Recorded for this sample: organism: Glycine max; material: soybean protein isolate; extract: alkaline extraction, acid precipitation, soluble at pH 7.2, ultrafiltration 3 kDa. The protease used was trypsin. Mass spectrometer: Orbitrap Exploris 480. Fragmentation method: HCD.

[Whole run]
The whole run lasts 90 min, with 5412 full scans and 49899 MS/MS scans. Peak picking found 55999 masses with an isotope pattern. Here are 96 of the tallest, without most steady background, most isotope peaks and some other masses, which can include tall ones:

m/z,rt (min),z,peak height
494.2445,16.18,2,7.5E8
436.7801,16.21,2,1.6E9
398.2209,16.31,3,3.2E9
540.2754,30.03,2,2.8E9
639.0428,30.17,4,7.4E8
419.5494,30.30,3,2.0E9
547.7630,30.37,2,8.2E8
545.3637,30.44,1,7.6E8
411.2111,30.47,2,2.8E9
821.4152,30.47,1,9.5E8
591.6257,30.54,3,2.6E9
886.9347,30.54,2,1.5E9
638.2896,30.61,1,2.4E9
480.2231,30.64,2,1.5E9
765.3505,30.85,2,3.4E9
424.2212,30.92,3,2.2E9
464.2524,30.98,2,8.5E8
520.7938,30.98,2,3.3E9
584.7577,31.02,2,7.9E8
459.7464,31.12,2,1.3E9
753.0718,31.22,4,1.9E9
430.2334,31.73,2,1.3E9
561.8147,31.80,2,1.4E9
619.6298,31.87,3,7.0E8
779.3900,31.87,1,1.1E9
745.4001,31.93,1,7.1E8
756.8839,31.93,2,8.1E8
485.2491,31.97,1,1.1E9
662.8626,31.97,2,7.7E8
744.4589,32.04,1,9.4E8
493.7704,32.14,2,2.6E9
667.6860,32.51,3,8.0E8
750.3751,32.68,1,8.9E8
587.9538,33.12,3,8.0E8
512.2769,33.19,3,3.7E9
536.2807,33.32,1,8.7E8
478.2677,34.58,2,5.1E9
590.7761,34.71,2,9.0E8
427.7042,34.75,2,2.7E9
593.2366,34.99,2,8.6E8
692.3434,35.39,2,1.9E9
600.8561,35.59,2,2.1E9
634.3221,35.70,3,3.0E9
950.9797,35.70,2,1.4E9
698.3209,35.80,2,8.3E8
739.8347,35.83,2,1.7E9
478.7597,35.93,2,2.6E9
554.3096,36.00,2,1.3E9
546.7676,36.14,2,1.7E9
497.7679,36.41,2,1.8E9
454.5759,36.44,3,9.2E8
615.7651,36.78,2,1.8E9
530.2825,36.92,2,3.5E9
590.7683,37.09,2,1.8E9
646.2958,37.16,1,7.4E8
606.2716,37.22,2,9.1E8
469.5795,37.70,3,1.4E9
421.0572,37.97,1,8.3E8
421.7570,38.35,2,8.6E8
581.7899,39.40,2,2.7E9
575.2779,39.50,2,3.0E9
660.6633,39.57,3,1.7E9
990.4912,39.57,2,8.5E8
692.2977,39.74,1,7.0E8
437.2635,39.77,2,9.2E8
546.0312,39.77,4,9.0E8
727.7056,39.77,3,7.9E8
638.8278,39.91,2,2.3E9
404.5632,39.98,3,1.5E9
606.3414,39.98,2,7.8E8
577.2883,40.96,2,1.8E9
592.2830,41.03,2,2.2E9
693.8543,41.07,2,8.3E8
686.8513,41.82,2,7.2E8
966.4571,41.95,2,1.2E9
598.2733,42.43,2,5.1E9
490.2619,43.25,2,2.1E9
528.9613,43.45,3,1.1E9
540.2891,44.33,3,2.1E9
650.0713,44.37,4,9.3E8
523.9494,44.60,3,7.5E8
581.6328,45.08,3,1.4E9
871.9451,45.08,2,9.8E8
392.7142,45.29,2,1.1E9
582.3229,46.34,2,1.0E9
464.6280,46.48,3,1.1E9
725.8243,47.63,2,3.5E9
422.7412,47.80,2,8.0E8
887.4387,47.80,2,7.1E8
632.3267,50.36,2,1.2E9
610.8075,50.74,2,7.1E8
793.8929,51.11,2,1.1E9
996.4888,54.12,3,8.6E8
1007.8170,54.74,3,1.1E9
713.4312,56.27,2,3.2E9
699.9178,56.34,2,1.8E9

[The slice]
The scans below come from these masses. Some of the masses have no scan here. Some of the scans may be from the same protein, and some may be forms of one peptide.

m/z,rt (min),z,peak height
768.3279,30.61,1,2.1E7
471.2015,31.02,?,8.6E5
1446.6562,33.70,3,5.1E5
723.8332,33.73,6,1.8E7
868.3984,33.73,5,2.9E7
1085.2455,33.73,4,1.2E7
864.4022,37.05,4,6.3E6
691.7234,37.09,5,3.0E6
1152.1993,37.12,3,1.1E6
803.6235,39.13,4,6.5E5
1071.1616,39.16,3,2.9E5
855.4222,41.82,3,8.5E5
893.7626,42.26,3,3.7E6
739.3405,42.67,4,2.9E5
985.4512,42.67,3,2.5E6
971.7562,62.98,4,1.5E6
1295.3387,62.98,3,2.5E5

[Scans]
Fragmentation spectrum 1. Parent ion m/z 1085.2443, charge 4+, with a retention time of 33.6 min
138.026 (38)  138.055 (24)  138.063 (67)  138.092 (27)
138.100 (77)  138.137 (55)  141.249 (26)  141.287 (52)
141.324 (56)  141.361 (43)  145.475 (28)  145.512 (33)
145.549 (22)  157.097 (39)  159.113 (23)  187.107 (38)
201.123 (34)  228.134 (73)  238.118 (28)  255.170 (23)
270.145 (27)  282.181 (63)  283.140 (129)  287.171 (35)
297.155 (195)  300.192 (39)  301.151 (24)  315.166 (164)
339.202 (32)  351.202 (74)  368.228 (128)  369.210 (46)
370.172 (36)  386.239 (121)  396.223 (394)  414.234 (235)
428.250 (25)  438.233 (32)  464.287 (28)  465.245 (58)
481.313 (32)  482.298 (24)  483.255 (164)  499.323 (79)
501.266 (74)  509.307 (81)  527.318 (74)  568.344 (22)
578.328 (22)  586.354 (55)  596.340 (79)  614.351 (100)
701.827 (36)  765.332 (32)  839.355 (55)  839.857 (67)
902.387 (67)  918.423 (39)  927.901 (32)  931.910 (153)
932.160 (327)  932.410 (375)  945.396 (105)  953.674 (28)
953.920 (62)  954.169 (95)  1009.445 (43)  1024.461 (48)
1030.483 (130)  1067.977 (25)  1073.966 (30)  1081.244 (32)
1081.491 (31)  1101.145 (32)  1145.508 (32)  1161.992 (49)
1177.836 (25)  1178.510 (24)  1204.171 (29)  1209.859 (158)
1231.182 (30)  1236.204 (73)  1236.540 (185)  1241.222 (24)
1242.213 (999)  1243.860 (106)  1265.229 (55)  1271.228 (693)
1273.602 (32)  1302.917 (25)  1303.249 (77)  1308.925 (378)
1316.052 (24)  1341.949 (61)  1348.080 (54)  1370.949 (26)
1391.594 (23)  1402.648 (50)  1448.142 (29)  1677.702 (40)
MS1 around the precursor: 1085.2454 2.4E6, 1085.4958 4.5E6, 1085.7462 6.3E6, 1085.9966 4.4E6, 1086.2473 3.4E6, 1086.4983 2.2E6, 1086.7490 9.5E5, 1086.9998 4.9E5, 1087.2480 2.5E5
Proposed peptide: GGLSVISPPTEEQQQRPEEEEKPDC[Carbamidomethyl]DEKDKHC[Carbamidomethyl]QSQSR
Assignment confidence: 90%
Explained peaks:
m/z 1242.213: y30+++
m/z 1271.228: y31+++
m/z 396.223: b5-H2O
m/z 1308.925: y32+++
m/z 414.234: b5
m/z 297.155: b4-H2O
m/z 315.166: b4
m/z 1209.859: y29+++
m/z 1030.483: y8
m/z 386.239: a5
m/z 945.396: y15++
m/z 614.351: b7
m/z 509.307: b6-H2O
m/z 596.340: b7-H2O
m/z 499.323: a6
m/z 527.318: b6
m/z 501.266: int EKDK
m/z 228.134: b3
m/z 839.857: y13++ iso1
m/z 902.387: y7
m/z 282.181: int LSV-H2O
m/z 1341.949: y33+++
m/z 586.354: a7
m/z 839.355: y13++
m/z 1402.648: y11
m/z 1009.445: y16++
m/z 1677.702: y13
m/z 300.192: int LSV
m/z 187.107: int SV
m/z 701.827: y11++
m/z 287.171: a4
m/z 201.123: int LS
m/z 765.332: y6
m/z 1145.508: y9
m/z 1273.602: y10
m/z 1073.966: y17++
m/z 1370.949: y34+++
m/z 1316.052: y21++
m/z 159.113: int SV-CO

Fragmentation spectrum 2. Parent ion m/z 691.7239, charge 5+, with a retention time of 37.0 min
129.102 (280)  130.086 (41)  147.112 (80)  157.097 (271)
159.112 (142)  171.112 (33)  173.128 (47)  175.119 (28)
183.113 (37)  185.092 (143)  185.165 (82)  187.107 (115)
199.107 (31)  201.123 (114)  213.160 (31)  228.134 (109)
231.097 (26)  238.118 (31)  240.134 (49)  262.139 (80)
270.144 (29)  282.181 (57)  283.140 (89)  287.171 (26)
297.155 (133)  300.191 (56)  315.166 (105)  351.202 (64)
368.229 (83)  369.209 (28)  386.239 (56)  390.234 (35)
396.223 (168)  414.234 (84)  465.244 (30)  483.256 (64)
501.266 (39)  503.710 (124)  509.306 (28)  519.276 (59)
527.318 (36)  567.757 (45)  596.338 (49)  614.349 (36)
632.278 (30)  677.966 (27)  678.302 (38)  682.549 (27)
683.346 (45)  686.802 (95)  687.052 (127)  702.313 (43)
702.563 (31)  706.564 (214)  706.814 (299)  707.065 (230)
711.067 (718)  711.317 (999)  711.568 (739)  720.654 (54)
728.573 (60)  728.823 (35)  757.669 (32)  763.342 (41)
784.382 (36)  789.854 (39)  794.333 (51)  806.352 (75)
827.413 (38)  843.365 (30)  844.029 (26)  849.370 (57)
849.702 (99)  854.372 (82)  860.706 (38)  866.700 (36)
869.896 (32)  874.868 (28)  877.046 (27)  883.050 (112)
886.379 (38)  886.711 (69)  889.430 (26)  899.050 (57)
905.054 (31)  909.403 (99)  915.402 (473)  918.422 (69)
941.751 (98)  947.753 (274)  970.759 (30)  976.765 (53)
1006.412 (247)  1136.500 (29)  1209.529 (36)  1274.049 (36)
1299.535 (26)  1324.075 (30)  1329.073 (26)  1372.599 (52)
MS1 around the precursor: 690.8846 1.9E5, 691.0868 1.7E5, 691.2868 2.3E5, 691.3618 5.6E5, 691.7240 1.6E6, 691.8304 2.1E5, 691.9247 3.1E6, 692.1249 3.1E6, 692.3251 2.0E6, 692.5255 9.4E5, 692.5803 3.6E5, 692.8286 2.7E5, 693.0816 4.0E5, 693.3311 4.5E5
Compared with scan 1, the neutral mass is about 883.36 Da lighter. Shared peaks include that scan's b3, b4, b5, b6 and b7. Moved by the same mass: scan 1's y8 to 147.112 (y1 here), y9 to 262.139 (y2 here), y10 to 390.234 (y3 here), y11 to 519.276 (y4 here), y13 to 794.333 (y6 here).
Proposed peptide: GGLSVISPPTEEQQQRPEEEEKPDC[Carbamidomethyl]DEKDK
Assignment confidence: 99%
Explained peaks:
m/z 915.402: y22+++
m/z 129.102: y1-H2O
m/z 947.753: y23+++
m/z 1006.412: y8
m/z 396.223: b5-H2O
m/z 297.155: b4-H2O
m/z 503.710: y8++
m/z 187.107: y3-NH3++
m/z 883.050: y21+++
m/z 228.134: b3
m/z 315.166: b4
m/z 849.702: y20+++ iso1
m/z 414.234: b5
m/z 147.112: y1
m/z 262.139: y2
m/z 806.352: y19+++
m/z 519.276: y4
m/z 849.370: y20+++
m/z 282.181: int LSV-H2O
m/z 386.239: a5
m/z 300.191: int LSV
m/z 720.654: y17+++
m/z 976.765: y24+++
m/z 1372.599: y22++
m/z 794.333: y6
m/z 596.338: b7-H2O
m/z 567.757: y9++
m/z 763.342: y18+++
m/z 130.086: y1-NH3
m/z 501.266: y4-H2O
m/z 678.302: y16+++ iso1
m/z 527.318: b6
m/z 614.349: b7
m/z 390.234: y3
m/z 632.278: y10++
m/z 1324.075: y21++
m/z 509.306: b6-H2O
m/z 677.966: y16+++
m/z 287.171: a4

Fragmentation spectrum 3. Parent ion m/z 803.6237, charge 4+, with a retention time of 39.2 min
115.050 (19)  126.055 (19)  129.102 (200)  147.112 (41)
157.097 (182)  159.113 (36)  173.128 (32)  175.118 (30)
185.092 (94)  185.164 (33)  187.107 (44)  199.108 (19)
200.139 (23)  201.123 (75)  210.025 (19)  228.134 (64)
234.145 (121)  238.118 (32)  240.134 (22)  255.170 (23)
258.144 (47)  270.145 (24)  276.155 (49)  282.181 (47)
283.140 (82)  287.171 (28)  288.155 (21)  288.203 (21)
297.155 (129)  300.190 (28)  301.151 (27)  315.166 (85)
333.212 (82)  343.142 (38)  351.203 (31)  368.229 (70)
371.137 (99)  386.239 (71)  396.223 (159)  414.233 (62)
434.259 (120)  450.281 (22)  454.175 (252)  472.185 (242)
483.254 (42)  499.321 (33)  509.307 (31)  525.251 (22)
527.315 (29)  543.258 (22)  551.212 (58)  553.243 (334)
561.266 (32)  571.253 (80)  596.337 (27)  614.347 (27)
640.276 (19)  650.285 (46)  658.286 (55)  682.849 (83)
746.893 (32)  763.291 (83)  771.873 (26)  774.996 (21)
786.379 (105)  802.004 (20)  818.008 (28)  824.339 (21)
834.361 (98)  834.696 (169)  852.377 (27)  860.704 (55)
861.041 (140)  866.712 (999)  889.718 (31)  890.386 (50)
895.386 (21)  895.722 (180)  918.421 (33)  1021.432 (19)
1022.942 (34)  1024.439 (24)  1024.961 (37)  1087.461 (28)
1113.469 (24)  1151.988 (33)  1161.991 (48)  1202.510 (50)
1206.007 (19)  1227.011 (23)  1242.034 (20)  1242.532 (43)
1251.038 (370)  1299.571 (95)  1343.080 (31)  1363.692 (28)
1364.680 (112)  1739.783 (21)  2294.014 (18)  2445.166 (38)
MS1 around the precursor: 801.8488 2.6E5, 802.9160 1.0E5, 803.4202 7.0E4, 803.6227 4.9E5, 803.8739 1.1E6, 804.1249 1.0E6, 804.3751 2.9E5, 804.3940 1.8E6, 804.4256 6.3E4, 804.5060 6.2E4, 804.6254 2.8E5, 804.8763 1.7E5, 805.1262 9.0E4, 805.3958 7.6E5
Relative to scan 2, this peptide measures about 243.12 Da lighter. Shared peaks include scan 2's b3, b4, b5, b6, b7 and y1. Shifted by that mass, divided by the ion's charge: scan 2's y4 to 276.155 (y2 here), y6 to 551.212 (y4 here), y8 to 763.291 (y6 here), y21++ to 1202.510 (y19++ here), y21+++ to 802.004 (y19+++ here).
Proposed peptide: GGLSVISPPTEEQQQRPEEEEKPDC[Carbamidomethyl]DEK
Assignment confidence: 99%
Explained peaks:
m/z 866.712: y21+++
m/z 1251.038: y20++
m/z 129.102: y1-H2O
m/z 157.097: int SP-CO
m/z 895.722: y22+++
m/z 834.696: y20+++ iso1
m/z 396.223: b5-H2O
m/z 297.155: b4-H2O
m/z 834.361: y20+++
m/z 1299.571: y21++
m/z 185.092: int SP
m/z 315.166: b4
m/z 763.291: y6
m/z 201.123: int LS
m/z 386.239: a5
m/z 228.134: b3
m/z 414.233: b5
m/z 551.212: y4
m/z 1202.510: y19++
m/z 276.155: y2
m/z 258.144: y2-H2O
m/z 282.181: int LSV-H2O
m/z 187.107: int SV
m/z 1242.532: y20-NH3++
m/z 147.112: y1
m/z 159.113: int SV-CO
m/z 1022.942: y16++
m/z 499.321: a6
m/z 1151.988: y18++
m/z 173.128: int LS-CO
m/z 1343.080: y22++
m/z 509.307: b6-H2O
m/z 527.315: b6
m/z 1087.461: y17++
m/z 300.190: int LSV
m/z 287.171: a4
m/z 596.337: b7-H2O
m/z 614.347: b7
m/z 200.139: a3
m/z 802.004: y19+++
m/z 1242.034: y20-H2O++
m/z 199.108: int PT
m/z 115.050: b2

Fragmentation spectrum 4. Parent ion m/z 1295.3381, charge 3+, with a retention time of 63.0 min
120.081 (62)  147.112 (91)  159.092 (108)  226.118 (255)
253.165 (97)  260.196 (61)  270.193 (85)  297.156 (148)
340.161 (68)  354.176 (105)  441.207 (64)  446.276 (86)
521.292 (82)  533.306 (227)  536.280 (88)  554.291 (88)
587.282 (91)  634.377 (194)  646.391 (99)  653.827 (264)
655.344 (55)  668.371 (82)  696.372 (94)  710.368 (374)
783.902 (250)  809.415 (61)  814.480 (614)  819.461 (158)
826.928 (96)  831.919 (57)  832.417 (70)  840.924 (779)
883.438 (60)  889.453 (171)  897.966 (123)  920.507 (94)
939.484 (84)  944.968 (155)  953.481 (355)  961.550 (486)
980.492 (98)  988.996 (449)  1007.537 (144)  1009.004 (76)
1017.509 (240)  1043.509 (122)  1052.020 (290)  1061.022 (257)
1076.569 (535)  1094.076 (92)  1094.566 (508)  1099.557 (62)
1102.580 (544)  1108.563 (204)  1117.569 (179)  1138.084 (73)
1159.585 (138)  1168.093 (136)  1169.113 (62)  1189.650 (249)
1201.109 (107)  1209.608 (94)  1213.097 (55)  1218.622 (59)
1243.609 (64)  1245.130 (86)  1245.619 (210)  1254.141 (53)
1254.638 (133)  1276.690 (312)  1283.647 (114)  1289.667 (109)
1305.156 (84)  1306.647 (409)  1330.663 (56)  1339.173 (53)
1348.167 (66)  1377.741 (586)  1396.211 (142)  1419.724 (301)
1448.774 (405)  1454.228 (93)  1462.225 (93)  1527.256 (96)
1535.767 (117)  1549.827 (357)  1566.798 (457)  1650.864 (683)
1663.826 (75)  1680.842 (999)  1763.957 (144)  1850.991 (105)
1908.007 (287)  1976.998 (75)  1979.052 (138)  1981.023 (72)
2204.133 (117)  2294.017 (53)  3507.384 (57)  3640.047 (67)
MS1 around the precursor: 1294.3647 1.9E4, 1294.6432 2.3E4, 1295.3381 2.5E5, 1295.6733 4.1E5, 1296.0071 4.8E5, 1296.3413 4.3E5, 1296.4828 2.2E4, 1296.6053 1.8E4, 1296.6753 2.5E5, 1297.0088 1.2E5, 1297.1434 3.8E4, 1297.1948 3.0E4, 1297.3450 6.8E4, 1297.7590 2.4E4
Proposed peptide: LRHNIGQTSSPDIFNPQAGSITTATSLDFPALSWLK
Assignment confidence: 99%
Explained peaks:
m/z 1680.842: b15
m/z 840.924: b15++
m/z 1650.864: y15
m/z 814.480: y7
m/z 1377.741: y12
m/z 1102.580: y21++
m/z 1076.569: y9
m/z 1094.566: b10
m/z 961.550: y8
m/z 1566.798: b14
m/z 988.996: b18++
m/z 1306.647: b12
m/z 1448.774: y13
m/z 710.368: b13++
m/z 1549.827: y14
m/z 953.481: b17++
m/z 1276.690: y11
m/z 1419.724: b13
m/z 1052.020: b20-H2O++
m/z 1908.007: y18
m/z 653.827: b12++
m/z 1061.022: b20++
m/z 226.118: int PQ
m/z 783.902: b14++
m/z 1189.650: y10
m/z 1017.509: b19++
m/z 533.306: y4
m/z 1245.619: b24-NH3++
m/z 1108.563: b21-H2O++
m/z 634.377: b5
m/z 1117.569: b21++
m/z 889.453: b16++
m/z 819.461: b7
m/z 944.968: b17-NH3++
m/z 297.156: int PQA
m/z 1007.537: b9
m/z 1763.957: y16
m/z 1396.211: b27-NH3++
m/z 1979.052: y19
m/z 1168.093: b22++
m/z 1254.638: b24++ iso1
m/z 1535.767: b29++
m/z 2204.133: y21
m/z 1289.667: y24++
m/z 159.092: immonium W
m/z 354.176: int PQAG
m/z 1850.991: y17
m/z 646.391: y5
m/z 980.492: b18-NH3++
m/z 253.165: b2-NH3
m/z 1527.256: b29-NH3++
m/z 920.507: b8
m/z 1209.608: b23-H2O++
m/z 1462.225: b28++
m/z 1094.076: y21-NH3++
m/z 147.112: y1
m/z 587.282: int PDIFN
m/z 554.291: int PQAGSI
m/z 446.276: y3
m/z 1245.130: b24-H2O++
m/z 270.193: b2
m/z 668.371: int PALSWL
m/z 521.292: b4
m/z 1009.004: b19-NH3++
m/z 1976.998: b18
m/z 1663.826: b15-NH3
m/z 832.417: b15-NH3++
m/z 340.161: int NPQ
m/z 1348.167: b26++
m/z 441.207: int PQAGS
m/z 120.081: immonium F
m/z 260.196: y2
m/z 1218.622: b23++
m/z 831.919: b15-H2O++
m/z 1254.141: b24++
m/z 1339.173: b26-H2O++

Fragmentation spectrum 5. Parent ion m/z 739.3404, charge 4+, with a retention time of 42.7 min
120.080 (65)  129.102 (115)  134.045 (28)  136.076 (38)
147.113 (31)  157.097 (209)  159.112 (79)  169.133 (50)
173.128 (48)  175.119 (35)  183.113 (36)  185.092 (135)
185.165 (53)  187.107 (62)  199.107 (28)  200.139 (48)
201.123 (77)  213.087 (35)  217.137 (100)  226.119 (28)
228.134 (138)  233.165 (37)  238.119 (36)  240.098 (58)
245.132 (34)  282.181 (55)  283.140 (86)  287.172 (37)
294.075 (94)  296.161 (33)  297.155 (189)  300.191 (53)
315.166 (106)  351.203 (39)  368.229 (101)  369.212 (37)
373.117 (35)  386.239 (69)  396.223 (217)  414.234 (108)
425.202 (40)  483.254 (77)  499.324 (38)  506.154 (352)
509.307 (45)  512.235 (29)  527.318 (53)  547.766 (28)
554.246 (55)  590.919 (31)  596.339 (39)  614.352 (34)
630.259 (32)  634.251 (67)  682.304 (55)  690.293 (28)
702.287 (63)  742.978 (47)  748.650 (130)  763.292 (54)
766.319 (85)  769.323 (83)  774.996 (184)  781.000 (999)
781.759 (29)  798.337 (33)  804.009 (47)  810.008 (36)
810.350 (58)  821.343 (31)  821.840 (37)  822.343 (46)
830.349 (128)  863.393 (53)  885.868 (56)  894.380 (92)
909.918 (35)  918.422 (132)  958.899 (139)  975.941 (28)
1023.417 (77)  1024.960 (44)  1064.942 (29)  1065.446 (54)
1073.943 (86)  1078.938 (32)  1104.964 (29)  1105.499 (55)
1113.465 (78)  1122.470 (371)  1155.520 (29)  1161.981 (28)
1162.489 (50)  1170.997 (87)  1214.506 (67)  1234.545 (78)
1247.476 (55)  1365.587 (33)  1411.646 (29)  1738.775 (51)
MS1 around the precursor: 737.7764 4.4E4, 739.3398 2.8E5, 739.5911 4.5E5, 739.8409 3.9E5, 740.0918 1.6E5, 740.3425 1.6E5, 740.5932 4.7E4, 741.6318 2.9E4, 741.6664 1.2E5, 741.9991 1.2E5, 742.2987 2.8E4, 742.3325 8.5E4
Against scan 3, the neutral mass is about 257.13 Da lighter. Recurring here: that scan's b3, b4, b5, b6 and b7. Moved by the same mass, divided by the ion's charge: scan 3's y4 to 294.075 (y2 here), y6 to 506.154 (y4 here), y16++ to 894.380 (y14++ here), y17++ to 958.899 (y15++ here), y18++ to 1023.417 (y16++ here).
Proposed peptide: GGLSVISPPTEEQQQRPEEEEKPDC[Carbamidomethyl]D
Assignment confidence: 99%
Explained peaks:
m/z 781.000: y19+++
m/z 1122.470: y18++
m/z 506.154: y4
m/z 396.223: b5-H2O
m/z 157.097: int SP-CO
m/z 297.155: b4-H2O
m/z 958.899: y15++
m/z 228.134: b3
m/z 185.092: int SP
m/z 748.650: y18+++
m/z 830.349: y13++
m/z 414.234: b5
m/z 315.166: b4
m/z 294.075: y2
m/z 894.380: y14++
m/z 1170.997: y19++
m/z 1073.943: y17++
m/z 766.319: y12++
m/z 159.112: int SV-CO
m/z 1113.465: y18-H2O++
m/z 201.123: int LS
m/z 1023.417: y16++
m/z 386.239: a5
m/z 634.251: y5
m/z 1214.506: y20++
m/z 702.287: y11++
m/z 187.107: int SV
m/z 810.350: y20+++ iso1
m/z 885.868: y14-NH3++
m/z 554.246: int PPTEE
m/z 282.181: int LSV-H2O
m/z 682.304: int PPTEEQ
m/z 1247.476: y10
m/z 1065.446: y17-H2O++ iso1
m/z 763.292: y6
m/z 527.318: b6
m/z 300.191: int LSV
m/z 1162.489: y19-NH3++
m/z 173.128: int LS-CO
m/z 200.139: a3
m/z 822.343: y13-NH3++ iso1
m/z 509.307: b6-H2O
m/z 425.202: int PPTE
m/z 596.339: b7-H2O
m/z 499.324: a6
m/z 821.840: y13-NH3++
m/z 287.172: a4
m/z 183.113: int LS-H2O
m/z 810.008: y20+++
m/z 373.117: int PDC[Carbamidomethyl]
m/z 213.087: int PD
m/z 614.352: b7
m/z 296.161: int PPT
m/z 821.343: y13-H2O++
m/z 1411.646: y24-H2O++
m/z 1064.942: y17-H2O++
m/z 134.045: y1
m/z 1161.981: y19-H2O++
m/z 199.107: int PT

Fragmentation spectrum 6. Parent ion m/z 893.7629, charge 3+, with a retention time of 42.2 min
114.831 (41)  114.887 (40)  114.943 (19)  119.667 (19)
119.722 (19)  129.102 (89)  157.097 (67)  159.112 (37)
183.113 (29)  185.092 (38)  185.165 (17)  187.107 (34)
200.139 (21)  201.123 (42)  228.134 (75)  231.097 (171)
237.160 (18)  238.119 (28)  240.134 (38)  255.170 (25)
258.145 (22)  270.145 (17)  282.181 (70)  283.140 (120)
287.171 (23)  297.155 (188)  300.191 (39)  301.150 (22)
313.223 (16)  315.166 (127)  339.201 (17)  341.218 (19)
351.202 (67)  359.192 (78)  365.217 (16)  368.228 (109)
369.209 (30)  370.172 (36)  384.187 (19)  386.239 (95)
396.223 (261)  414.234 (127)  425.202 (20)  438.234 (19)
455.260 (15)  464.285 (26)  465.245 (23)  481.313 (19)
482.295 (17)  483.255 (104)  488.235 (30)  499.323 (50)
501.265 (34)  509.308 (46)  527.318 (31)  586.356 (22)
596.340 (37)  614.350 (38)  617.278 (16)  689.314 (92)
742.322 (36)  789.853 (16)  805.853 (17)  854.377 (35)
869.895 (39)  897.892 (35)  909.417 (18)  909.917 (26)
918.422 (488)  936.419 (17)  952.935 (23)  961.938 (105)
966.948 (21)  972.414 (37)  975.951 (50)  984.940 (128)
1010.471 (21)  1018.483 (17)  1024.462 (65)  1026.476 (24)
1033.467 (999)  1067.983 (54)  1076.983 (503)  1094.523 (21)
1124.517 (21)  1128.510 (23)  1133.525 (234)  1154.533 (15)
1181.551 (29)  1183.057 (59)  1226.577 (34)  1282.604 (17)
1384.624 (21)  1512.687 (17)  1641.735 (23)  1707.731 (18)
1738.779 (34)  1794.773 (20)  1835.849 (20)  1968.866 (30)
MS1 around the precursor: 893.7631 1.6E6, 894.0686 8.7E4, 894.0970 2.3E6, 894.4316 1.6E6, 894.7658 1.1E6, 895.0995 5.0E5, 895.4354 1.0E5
Against scan 5, this peptide measures about 275.07 Da lighter. Shared peaks include scan 5's b3, b4, b5, b6 and b7. Shifted by that mass, divided by the ion's charge: scan 5's y5 to 359.192 (y3 here), y6 to 488.235 (y4 here), y10 to 972.414 (y8 here), y17++ to 936.419 (y15++ here), y18++ to 984.940 (y16++ here).
Proposed peptide: GGLSVISPPTEEQQQRPEEEEKPD
Assignment confidence: 99%
Explained peaks:
m/z 1033.467: y17++
m/z 1076.983: y18++
m/z 396.223: b5-H2O
m/z 1133.525: y19++
m/z 297.155: b4-H2O
m/z 231.097: y2
m/z 984.940: y16++
m/z 315.166: b4
m/z 414.234: b5
m/z 386.239: a5
m/z 359.192: y3
m/z 228.134: b3
m/z 282.181: int LSV-H2O
m/z 157.097: int SP-CO
m/z 1024.462: y17-H2O++
m/z 1183.057: y20++
m/z 1067.983: y18-H2O++
m/z 499.323: a6
m/z 509.308: b6-H2O
m/z 201.123: int LS
m/z 300.191: int LSV
m/z 240.134: int EK-H2O
m/z 185.092: int SP
m/z 614.350: b7
m/z 972.414: y8
m/z 596.340: b7-H2O
m/z 159.112: int SV-CO
m/z 742.322: int PEEEEK
m/z 1226.577: y21++
m/z 187.107: int SV
m/z 527.318: b6
m/z 488.235: y4
m/z 1968.866: y16
m/z 183.113: int LS-H2O
m/z 287.171: a4
m/z 1128.510: y9
m/z 1641.735: y13
m/z 586.356: a7
m/z 258.145: int EK
m/z 1124.517: y19-H2O++
m/z 1384.624: y11
m/z 200.139: a3
m/z 425.202: int PPTE
m/z 1512.687: y12
m/z 936.419: y15++
m/z 617.278: y5

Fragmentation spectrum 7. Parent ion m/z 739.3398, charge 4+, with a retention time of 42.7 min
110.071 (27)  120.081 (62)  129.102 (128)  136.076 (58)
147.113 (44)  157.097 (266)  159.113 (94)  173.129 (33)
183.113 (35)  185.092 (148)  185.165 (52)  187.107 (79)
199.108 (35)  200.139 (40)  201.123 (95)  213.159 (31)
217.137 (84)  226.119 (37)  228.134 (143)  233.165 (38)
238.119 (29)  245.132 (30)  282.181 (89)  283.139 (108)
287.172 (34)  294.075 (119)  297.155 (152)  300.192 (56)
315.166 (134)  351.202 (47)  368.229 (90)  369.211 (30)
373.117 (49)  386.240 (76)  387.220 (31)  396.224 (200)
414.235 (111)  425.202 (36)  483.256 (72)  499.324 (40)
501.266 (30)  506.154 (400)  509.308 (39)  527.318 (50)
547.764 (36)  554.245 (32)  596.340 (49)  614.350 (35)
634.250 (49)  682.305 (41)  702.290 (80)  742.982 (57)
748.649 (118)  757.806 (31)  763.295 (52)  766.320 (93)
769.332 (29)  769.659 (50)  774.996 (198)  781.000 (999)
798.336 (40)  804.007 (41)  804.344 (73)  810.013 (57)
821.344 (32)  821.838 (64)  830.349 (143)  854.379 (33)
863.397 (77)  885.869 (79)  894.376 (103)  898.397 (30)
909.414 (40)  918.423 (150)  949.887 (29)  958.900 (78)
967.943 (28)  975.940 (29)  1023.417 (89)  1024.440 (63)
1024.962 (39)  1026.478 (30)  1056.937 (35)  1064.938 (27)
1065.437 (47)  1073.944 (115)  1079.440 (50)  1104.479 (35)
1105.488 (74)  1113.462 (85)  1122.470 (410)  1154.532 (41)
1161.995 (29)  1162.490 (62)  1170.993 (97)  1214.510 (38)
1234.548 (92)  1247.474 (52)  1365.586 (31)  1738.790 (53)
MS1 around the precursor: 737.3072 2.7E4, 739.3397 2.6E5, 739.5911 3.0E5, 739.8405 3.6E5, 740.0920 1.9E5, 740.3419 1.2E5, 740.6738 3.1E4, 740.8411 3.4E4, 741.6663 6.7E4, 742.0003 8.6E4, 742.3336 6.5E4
The same precursor as scan 5 and at about the same time. The peaks in common include that scan's y16++, y17++, y18++, y18+++, y19++, y19+++, y20++ and y20+++.
Proposed peptide: GGLSVISPPTEEQQQRPEEEEKPDC[Carbamidomethyl]D
Assignment confidence: 99%
Explained peaks:
m/z 781.000: y19+++
m/z 1122.470: y18++
m/z 506.154: y4
m/z 157.097: int SP-CO
m/z 396.224: b5-H2O
m/z 297.155: b4-H2O
m/z 185.092: int SP
m/z 830.349: y13++
m/z 228.134: b3
m/z 315.166: b4
m/z 294.075: y2
m/z 748.649: y18+++
m/z 1073.944: y17++
m/z 414.235: b5
m/z 894.376: y14++
m/z 1170.993: y19++
m/z 201.123: int LS
m/z 159.113: int SV-CO
m/z 766.320: y12++
m/z 1023.417: y16++
m/z 282.181: int LSV-H2O
m/z 1113.462: y18-H2O++
m/z 702.290: y11++
m/z 187.107: int SV
m/z 885.869: y14-NH3++
m/z 958.900: y15++
m/z 386.240: a5
m/z 821.838: y13-NH3++
m/z 1162.490: y19-NH3++
m/z 810.013: y20+++
m/z 300.192: int LSV
m/z 1247.474: y10
m/z 185.165: int VI-CO
m/z 763.295: y6
m/z 527.318: b6
m/z 373.117: int PDC[Carbamidomethyl]
m/z 634.250: y5
m/z 596.340: b7-H2O
m/z 1065.437: y17-NH3++
m/z 682.305: int PPTEEQ
m/z 200.139: a3
m/z 499.324: a6
m/z 509.308: b6-H2O
m/z 1214.510: y20++
m/z 425.202: int PPTE
m/z 183.113: int LS-H2O
m/z 199.108: int PT
m/z 614.350: b7
m/z 287.172: a4
m/z 173.129: int LS-CO
m/z 554.245: int PPTEE
m/z 821.344: y13-H2O++
m/z 213.159: int VI
m/z 757.806: y12-NH3++
m/z 949.887: y15-H2O++
m/z 1161.995: y19-H2O++
m/z 1064.938: y17-H2O++

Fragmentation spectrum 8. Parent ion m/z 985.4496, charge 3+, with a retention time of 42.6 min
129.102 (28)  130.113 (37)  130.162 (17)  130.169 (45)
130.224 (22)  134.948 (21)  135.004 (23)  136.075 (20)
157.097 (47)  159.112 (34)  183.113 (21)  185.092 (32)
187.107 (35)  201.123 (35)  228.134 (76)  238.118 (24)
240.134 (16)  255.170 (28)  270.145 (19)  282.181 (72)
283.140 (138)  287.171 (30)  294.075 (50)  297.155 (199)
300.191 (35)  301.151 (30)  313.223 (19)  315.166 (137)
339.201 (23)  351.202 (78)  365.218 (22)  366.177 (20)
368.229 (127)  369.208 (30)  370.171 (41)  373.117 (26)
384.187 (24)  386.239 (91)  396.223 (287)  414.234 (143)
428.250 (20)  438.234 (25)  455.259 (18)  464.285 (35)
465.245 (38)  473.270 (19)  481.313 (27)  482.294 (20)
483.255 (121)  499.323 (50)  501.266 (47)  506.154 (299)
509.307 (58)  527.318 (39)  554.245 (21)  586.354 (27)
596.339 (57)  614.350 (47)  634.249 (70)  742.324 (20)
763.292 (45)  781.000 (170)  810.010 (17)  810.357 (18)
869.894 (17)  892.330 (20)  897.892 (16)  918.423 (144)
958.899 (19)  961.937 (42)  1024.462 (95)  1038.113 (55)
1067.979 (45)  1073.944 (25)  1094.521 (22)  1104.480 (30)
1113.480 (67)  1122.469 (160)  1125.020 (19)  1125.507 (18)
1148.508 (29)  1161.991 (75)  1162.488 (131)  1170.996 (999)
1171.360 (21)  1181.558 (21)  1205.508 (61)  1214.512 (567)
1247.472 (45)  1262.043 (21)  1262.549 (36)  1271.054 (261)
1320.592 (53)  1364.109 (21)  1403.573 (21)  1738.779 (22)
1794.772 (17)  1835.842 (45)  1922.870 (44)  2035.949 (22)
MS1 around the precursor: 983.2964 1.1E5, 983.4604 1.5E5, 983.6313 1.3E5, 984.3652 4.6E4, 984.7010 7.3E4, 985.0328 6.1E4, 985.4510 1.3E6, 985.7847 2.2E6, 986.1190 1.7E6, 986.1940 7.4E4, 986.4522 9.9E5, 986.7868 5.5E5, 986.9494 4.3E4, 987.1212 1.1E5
Same neutral mass as scan 7, in a different charge state and at about the same time. Shared peaks include that scan's y5, y6, y10, y15++, y17++, y18++, y19++ and y20++.
Proposed peptide: GGLSVISPPTEEQQQRPEEEEKPDC[Carbamidomethyl]D
Assignment confidence: 99%
Explained peaks:
m/z 1170.996: y19++
m/z 1214.512: y20++
m/z 506.154: y4
m/z 396.223: b5-H2O
m/z 1271.054: y21++
m/z 297.155: b4-H2O
m/z 1122.469: y18++
m/z 414.234: b5
m/z 315.166: b4
m/z 1162.488: y19-NH3++
m/z 386.239: a5
m/z 228.134: b3
m/z 1161.991: y19-H2O++
m/z 282.181: int LSV-H2O
m/z 634.249: y5
m/z 1205.508: y20-H2O++
m/z 509.307: b6-H2O
m/z 596.339: b7-H2O
m/z 1320.592: y22++
m/z 294.075: y2
m/z 499.323: a6
m/z 157.097: int SP-CO
m/z 614.350: b7
m/z 1247.472: y10
m/z 763.292: y6
m/z 527.318: b6
m/z 1262.549: y21-NH3++
m/z 201.123: int LS
m/z 300.191: int LSV
m/z 187.107: int SV
m/z 159.112: int SV-CO
m/z 185.092: int SP
m/z 287.171: a4
m/z 586.354: a7
m/z 373.117: int PDC[Carbamidomethyl]
m/z 1073.944: y17++
m/z 1364.109: y23++
m/z 1403.573: y11
m/z 1262.043: y21-H2O++
m/z 183.113: int LS-H2O
m/z 554.245: int PPTEE
m/z 742.324: int PEEEEK
m/z 892.330: y7
m/z 958.899: y15++

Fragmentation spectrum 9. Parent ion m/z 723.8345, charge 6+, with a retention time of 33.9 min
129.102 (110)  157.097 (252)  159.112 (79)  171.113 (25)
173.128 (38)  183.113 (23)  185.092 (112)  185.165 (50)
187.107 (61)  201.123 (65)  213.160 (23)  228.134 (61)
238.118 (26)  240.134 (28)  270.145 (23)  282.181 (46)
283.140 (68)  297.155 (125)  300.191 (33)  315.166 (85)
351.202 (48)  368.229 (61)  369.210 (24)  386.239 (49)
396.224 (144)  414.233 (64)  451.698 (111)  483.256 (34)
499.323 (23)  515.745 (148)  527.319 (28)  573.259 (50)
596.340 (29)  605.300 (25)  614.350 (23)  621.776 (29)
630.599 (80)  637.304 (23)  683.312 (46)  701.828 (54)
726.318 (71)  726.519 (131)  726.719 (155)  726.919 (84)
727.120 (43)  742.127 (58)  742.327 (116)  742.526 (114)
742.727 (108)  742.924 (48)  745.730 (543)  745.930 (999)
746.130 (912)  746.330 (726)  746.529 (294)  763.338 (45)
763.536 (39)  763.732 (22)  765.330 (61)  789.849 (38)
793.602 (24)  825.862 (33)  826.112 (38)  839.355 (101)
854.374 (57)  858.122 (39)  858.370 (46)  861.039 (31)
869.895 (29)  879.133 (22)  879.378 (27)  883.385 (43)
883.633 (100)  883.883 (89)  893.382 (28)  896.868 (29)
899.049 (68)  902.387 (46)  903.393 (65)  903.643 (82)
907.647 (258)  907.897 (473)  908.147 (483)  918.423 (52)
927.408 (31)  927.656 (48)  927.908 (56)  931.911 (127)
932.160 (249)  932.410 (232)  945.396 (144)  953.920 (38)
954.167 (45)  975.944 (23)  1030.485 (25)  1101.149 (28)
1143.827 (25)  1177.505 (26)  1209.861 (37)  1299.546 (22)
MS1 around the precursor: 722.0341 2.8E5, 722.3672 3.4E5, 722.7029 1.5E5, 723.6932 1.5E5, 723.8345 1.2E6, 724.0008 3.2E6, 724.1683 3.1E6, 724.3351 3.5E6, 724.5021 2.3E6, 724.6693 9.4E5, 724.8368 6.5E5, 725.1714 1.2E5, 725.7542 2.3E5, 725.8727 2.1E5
The same neutral mass as scan 1, in a different charge state and at about the same time. Shared peaks include that scan's b7, y6, y7, y8, y11++, y13++, y15++ and y29+++.
Proposed peptide: GGLSVISPPTEEQQQRPEEEEKPDC[Carbamidomethyl]DEKDKHC[Carbamidomethyl]QSQSR
Assignment confidence: 90%
Explained peaks:
m/z 515.745: y8++
m/z 396.224: b5-H2O
m/z 945.396: y15++
m/z 297.155: b4-H2O
m/z 451.698: y7++
m/z 839.355: y13++
m/z 315.166: b4
m/z 630.599: y15+++
m/z 414.233: b5
m/z 765.330: y6
m/z 228.134: b3
m/z 701.828: y11++
m/z 573.259: y9++
m/z 386.239: a5
m/z 902.387: y7
m/z 1209.861: y29+++
m/z 896.868: y14++
m/z 596.340: b7-H2O
m/z 527.319: b6
m/z 1177.505: y28+++
m/z 605.300: y5
m/z 1030.485: y8
m/z 1143.827: y27+++
m/z 637.304: y10++
m/z 499.323: a6
m/z 614.350: b7

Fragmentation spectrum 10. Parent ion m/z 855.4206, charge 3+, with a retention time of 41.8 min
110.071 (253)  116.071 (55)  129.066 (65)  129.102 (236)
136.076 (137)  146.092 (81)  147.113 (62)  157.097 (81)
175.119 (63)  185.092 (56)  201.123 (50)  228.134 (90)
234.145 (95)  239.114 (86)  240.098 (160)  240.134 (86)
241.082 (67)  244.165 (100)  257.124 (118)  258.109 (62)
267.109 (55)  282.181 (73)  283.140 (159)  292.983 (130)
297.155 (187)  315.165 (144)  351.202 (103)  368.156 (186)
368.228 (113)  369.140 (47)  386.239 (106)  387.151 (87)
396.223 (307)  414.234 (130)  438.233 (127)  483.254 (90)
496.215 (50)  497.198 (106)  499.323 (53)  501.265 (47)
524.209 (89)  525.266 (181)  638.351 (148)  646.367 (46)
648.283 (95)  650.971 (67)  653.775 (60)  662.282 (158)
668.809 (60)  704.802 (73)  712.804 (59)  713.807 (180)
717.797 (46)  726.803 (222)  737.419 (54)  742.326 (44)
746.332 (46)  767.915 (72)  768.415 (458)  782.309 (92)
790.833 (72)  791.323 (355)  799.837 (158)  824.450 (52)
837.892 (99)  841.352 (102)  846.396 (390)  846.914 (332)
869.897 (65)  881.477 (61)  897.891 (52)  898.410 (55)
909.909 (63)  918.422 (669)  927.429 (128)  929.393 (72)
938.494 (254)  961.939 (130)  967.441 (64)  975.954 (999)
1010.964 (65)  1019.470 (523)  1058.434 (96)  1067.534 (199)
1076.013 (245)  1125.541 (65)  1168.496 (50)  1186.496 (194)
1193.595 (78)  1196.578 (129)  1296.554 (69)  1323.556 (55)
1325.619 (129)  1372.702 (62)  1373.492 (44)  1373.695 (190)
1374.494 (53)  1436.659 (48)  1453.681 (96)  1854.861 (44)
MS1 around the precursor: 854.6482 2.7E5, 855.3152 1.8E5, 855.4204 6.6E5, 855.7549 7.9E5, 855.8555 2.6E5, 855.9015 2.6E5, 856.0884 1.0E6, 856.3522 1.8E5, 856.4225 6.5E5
Compared with scan 6, the neutral mass is about 115.03 Da lighter. Shared peaks include scan 6's b3, b4 and b5. Shifted by that mass, divided by the ion's charge: scan 6's y2 to 116.071 (y1 here), y3 to 244.165 (y2 here), y16++ to 927.429 (y15++ here), y17++ to 975.954 (y16++ here), y18++ to 1019.470 (y17++ here).
Proposed peptide: GGLSVISPPTEEQQQRPEEEEKP
Assignment confidence: 90%
Explained peaks:
m/z 975.954: y16++
m/z 918.422: y15-H2O++
m/z 1019.470: y17++
m/z 396.223: b5-H2O
m/z 1076.013: y18++
m/z 297.155: b4-H2O
m/z 315.165: b4
m/z 414.234: b5
m/z 927.429: y15++
m/z 386.239: a5
m/z 244.165: y2
m/z 228.134: b3
m/z 387.151: int EEQ
m/z 1010.964: y17-NH3++
m/z 869.897: y14-H2O++
m/z 1125.541: y19++
m/z 967.441: y16-NH3++
m/z 116.071: y1
m/z 369.140: int EEQ-H2O
m/z 742.326: y6-H2O

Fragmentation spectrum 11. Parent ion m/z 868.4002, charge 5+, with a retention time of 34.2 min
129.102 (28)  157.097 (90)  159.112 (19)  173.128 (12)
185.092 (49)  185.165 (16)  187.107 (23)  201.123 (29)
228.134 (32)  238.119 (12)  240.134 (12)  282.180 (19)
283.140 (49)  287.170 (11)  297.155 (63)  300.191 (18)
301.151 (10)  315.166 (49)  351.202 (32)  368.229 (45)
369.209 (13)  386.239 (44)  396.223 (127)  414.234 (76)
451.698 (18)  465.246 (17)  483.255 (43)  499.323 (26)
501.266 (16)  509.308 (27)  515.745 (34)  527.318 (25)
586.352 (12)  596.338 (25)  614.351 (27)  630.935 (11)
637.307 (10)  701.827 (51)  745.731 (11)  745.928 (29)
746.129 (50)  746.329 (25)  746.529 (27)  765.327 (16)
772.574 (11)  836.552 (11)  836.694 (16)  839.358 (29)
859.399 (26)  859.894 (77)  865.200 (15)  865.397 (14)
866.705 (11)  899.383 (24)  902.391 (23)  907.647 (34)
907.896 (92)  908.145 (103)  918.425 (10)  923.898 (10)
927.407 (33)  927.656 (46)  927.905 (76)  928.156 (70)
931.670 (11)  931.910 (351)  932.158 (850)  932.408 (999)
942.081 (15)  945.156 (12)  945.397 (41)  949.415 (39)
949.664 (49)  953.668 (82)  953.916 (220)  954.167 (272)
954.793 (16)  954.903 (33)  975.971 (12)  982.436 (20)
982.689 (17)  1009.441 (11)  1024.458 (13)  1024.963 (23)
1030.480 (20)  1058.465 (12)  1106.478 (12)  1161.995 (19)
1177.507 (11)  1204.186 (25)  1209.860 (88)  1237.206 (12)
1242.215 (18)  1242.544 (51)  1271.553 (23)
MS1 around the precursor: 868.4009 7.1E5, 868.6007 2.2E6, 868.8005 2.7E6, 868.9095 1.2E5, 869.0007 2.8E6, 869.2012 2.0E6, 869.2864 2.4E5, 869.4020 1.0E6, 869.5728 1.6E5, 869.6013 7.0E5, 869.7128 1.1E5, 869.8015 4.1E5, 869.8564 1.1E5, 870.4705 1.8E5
Same neutral mass as scan 9, at another charge and at about the same time. Shared peaks include scan 9's y8, y8++, y10++, y11++, y13++, y15++, y28+++ and y29+++.
Proposed peptide: GGLSVISPPTEEQQQRPEEEEKPDC[Carbamidomethyl]DEKDKHC[Carbamidomethyl]QSQSR
Assignment confidence: 90%
Explained peaks:
m/z 396.223: b5-H2O
m/z 1209.860: y29+++
m/z 414.234: b5
m/z 297.155: b4-H2O
m/z 1242.544: y30+++ iso1
m/z 701.827: y11++
m/z 315.166: b4
m/z 386.239: a5
m/z 945.397: y15++
m/z 515.745: y8++
m/z 228.134: b3
m/z 839.358: y13++
m/z 614.351: b7
m/z 509.308: b6-H2O
m/z 499.323: a6
m/z 527.318: b6
m/z 596.338: b7-H2O
m/z 902.391: y7
m/z 1030.480: y8
m/z 1242.215: y30+++
m/z 451.698: y7++
m/z 765.327: y6
m/z 586.352: a7
m/z 1177.507: y28+++
m/z 1009.441: y16++
m/z 287.170: a4
m/z 637.307: y10++

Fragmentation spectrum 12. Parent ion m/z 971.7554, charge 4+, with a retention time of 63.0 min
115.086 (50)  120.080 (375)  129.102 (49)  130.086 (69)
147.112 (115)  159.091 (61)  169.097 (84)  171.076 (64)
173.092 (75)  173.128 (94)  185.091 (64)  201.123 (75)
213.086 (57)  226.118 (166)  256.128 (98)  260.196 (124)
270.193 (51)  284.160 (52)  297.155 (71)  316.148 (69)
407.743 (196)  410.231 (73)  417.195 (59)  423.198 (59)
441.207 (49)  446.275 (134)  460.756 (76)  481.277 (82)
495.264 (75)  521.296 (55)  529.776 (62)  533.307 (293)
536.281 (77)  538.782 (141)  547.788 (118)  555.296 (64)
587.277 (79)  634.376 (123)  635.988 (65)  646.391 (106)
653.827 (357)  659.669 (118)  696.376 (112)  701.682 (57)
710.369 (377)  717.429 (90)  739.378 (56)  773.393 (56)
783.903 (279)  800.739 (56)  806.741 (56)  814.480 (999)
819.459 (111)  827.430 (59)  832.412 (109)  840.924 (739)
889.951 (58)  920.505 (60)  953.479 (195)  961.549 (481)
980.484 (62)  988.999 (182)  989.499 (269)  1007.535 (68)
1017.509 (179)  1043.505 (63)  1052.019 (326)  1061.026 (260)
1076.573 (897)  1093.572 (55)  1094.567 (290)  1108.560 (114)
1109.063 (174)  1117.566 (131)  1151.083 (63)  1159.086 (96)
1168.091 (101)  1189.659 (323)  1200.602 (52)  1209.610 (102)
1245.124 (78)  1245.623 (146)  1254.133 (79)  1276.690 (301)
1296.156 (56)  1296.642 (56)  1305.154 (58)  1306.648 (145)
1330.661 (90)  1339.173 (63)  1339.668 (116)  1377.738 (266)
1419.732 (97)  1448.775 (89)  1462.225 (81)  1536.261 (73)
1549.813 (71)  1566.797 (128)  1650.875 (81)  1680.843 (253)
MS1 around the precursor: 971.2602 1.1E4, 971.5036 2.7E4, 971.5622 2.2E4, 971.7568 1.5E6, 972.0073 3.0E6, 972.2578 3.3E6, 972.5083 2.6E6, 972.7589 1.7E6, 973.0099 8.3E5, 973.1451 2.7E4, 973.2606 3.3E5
The same neutral mass as scan 4, in a different charge state and at about the same time. Recurring here: that scan's y8, y9, y10, y11, y12, y13, y14 and y15.
Proposed peptide: LRHNIGQTSSPDIFNPQAGSITTATSLDFPALSWLK
Assignment confidence: 99%
Explained peaks:
m/z 814.480: y7
m/z 1076.573: y9
m/z 840.924: b15++
m/z 961.549: y8
m/z 710.369: b13++
m/z 120.080: immonium F
m/z 653.827: b12++
m/z 1052.019: b20-H2O++
m/z 1189.659: y10
m/z 1276.690: y11
m/z 533.307: y4
m/z 1094.567: b10
m/z 783.903: b14++
m/z 989.499: b18++ iso1
m/z 1377.738: y12
m/z 1061.026: b20++
m/z 1680.843: b15
m/z 407.743: y7++
m/z 953.479: b17++
m/z 988.999: b18++
m/z 1017.509: b19++
m/z 1109.063: b21-NH3++
m/z 226.118: int PQ
m/z 1245.623: b24-NH3++
m/z 1306.648: b12
m/z 446.275: y3
m/z 1117.566: b21++
m/z 1566.797: b14
m/z 260.196: y2
m/z 634.376: b5
m/z 547.788: b10++
m/z 659.669: b18+++
m/z 1339.668: b26-NH3++
m/z 147.112: y1
m/z 1108.560: b21-H2O++
m/z 819.459: b7
m/z 832.412: b15-NH3++
m/z 646.391: y5
m/z 1209.610: b23-H2O++
m/z 1168.091: b22++
m/z 1419.732: b13
m/z 1159.086: b22-H2O++
m/z 173.128: int SI-CO
m/z 717.429: y6
m/z 1448.775: y13
m/z 169.097: int PA
m/z 481.277: y8++
m/z 1650.875: y15
m/z 1462.225: b28++
m/z 1254.133: b24++
m/z 587.277: int PDIFN
m/z 1245.124: b24-H2O++
m/z 460.756: b8++
m/z 495.264: b9-H2O++
m/z 173.092: int TA
m/z 201.123: int SI
m/z 410.231: b7++
m/z 1549.813: y14
m/z 297.155: int PQA
m/z 316.148: int SLD
m/z 130.086: y1-NH3
m/z 1007.535: b9
m/z 635.988: b17+++
m/z 185.091: int SP
m/z 1151.083: y22-NH3++
m/z 1339.173: b26-H2O++
m/z 980.484: b18-NH3++
m/z 159.091: immonium W
m/z 920.505: b8
m/z 417.195: int TSLD
m/z 213.086: int PD
m/z 1093.572: y21-H2O++
m/z 521.296: b4
m/z 270.193: b2
m/z 129.102: y1-H2O
m/z 441.207: int PQAGS

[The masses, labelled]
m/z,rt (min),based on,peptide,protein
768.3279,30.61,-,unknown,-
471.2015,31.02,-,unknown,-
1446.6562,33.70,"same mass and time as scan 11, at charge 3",GGLSVISPPTEEQQQRPEEEEKPDC[Carbamidomethyl]DEKDKHC[Carbamidomethyl]QSQSR,GY3
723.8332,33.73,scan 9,GGLSVISPPTEEQQQRPEEEEKPDC[Carbamidomethyl]DEKDKHC[Carbamidomethyl]QSQSR,GY3
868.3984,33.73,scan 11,GGLSVISPPTEEQQQRPEEEEKPDC[Carbamidomethyl]DEKDKHC[Carbamidomethyl]QSQSR,GY3
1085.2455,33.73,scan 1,GGLSVISPPTEEQQQRPEEEEKPDC[Carbamidomethyl]DEKDKHC[Carbamidomethyl]QSQSR,GY3
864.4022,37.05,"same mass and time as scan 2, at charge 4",GGLSVISPPTEEQQQRPEEEEKPDC[Carbamidomethyl]DEKDK,GY3
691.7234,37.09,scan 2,GGLSVISPPTEEQQQRPEEEEKPDC[Carbamidomethyl]DEKDK,GY3
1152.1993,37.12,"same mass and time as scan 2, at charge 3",GGLSVISPPTEEQQQRPEEEEKPDC[Carbamidomethyl]DEKDK,GY3
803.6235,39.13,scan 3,GGLSVISPPTEEQQQRPEEEEKPDC[Carbamidomethyl]DEK,GY3
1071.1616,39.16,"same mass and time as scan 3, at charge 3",GGLSVISPPTEEQQQRPEEEEKPDC[Carbamidomethyl]DEK,GY3
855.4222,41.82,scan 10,GGLSVISPPTEEQQQRPEEEEKP,GY3
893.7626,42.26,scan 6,GGLSVISPPTEEQQQRPEEEEKPD,GY3
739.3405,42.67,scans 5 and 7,GGLSVISPPTEEQQQRPEEEEKPDC[Carbamidomethyl]D,GY3
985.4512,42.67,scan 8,GGLSVISPPTEEQQQRPEEEEKPDC[Carbamidomethyl]D,GY3
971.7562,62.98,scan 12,LRHNIGQTSSPDIFNPQAGSITTATSLDFPALSWLK,GY3
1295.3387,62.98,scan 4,LRHNIGQTSSPDIFNPQAGSITTATSLDFPALSWLK,GY3

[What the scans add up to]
- Scans 1, 2, 3, 4, 5, 6, 7, 8, 9, 10, 11 and 12: 7 peptides of Glycinin G3 (GY3, P11828). These scans cover residues 259-295 and 307-342 of its 481 residues.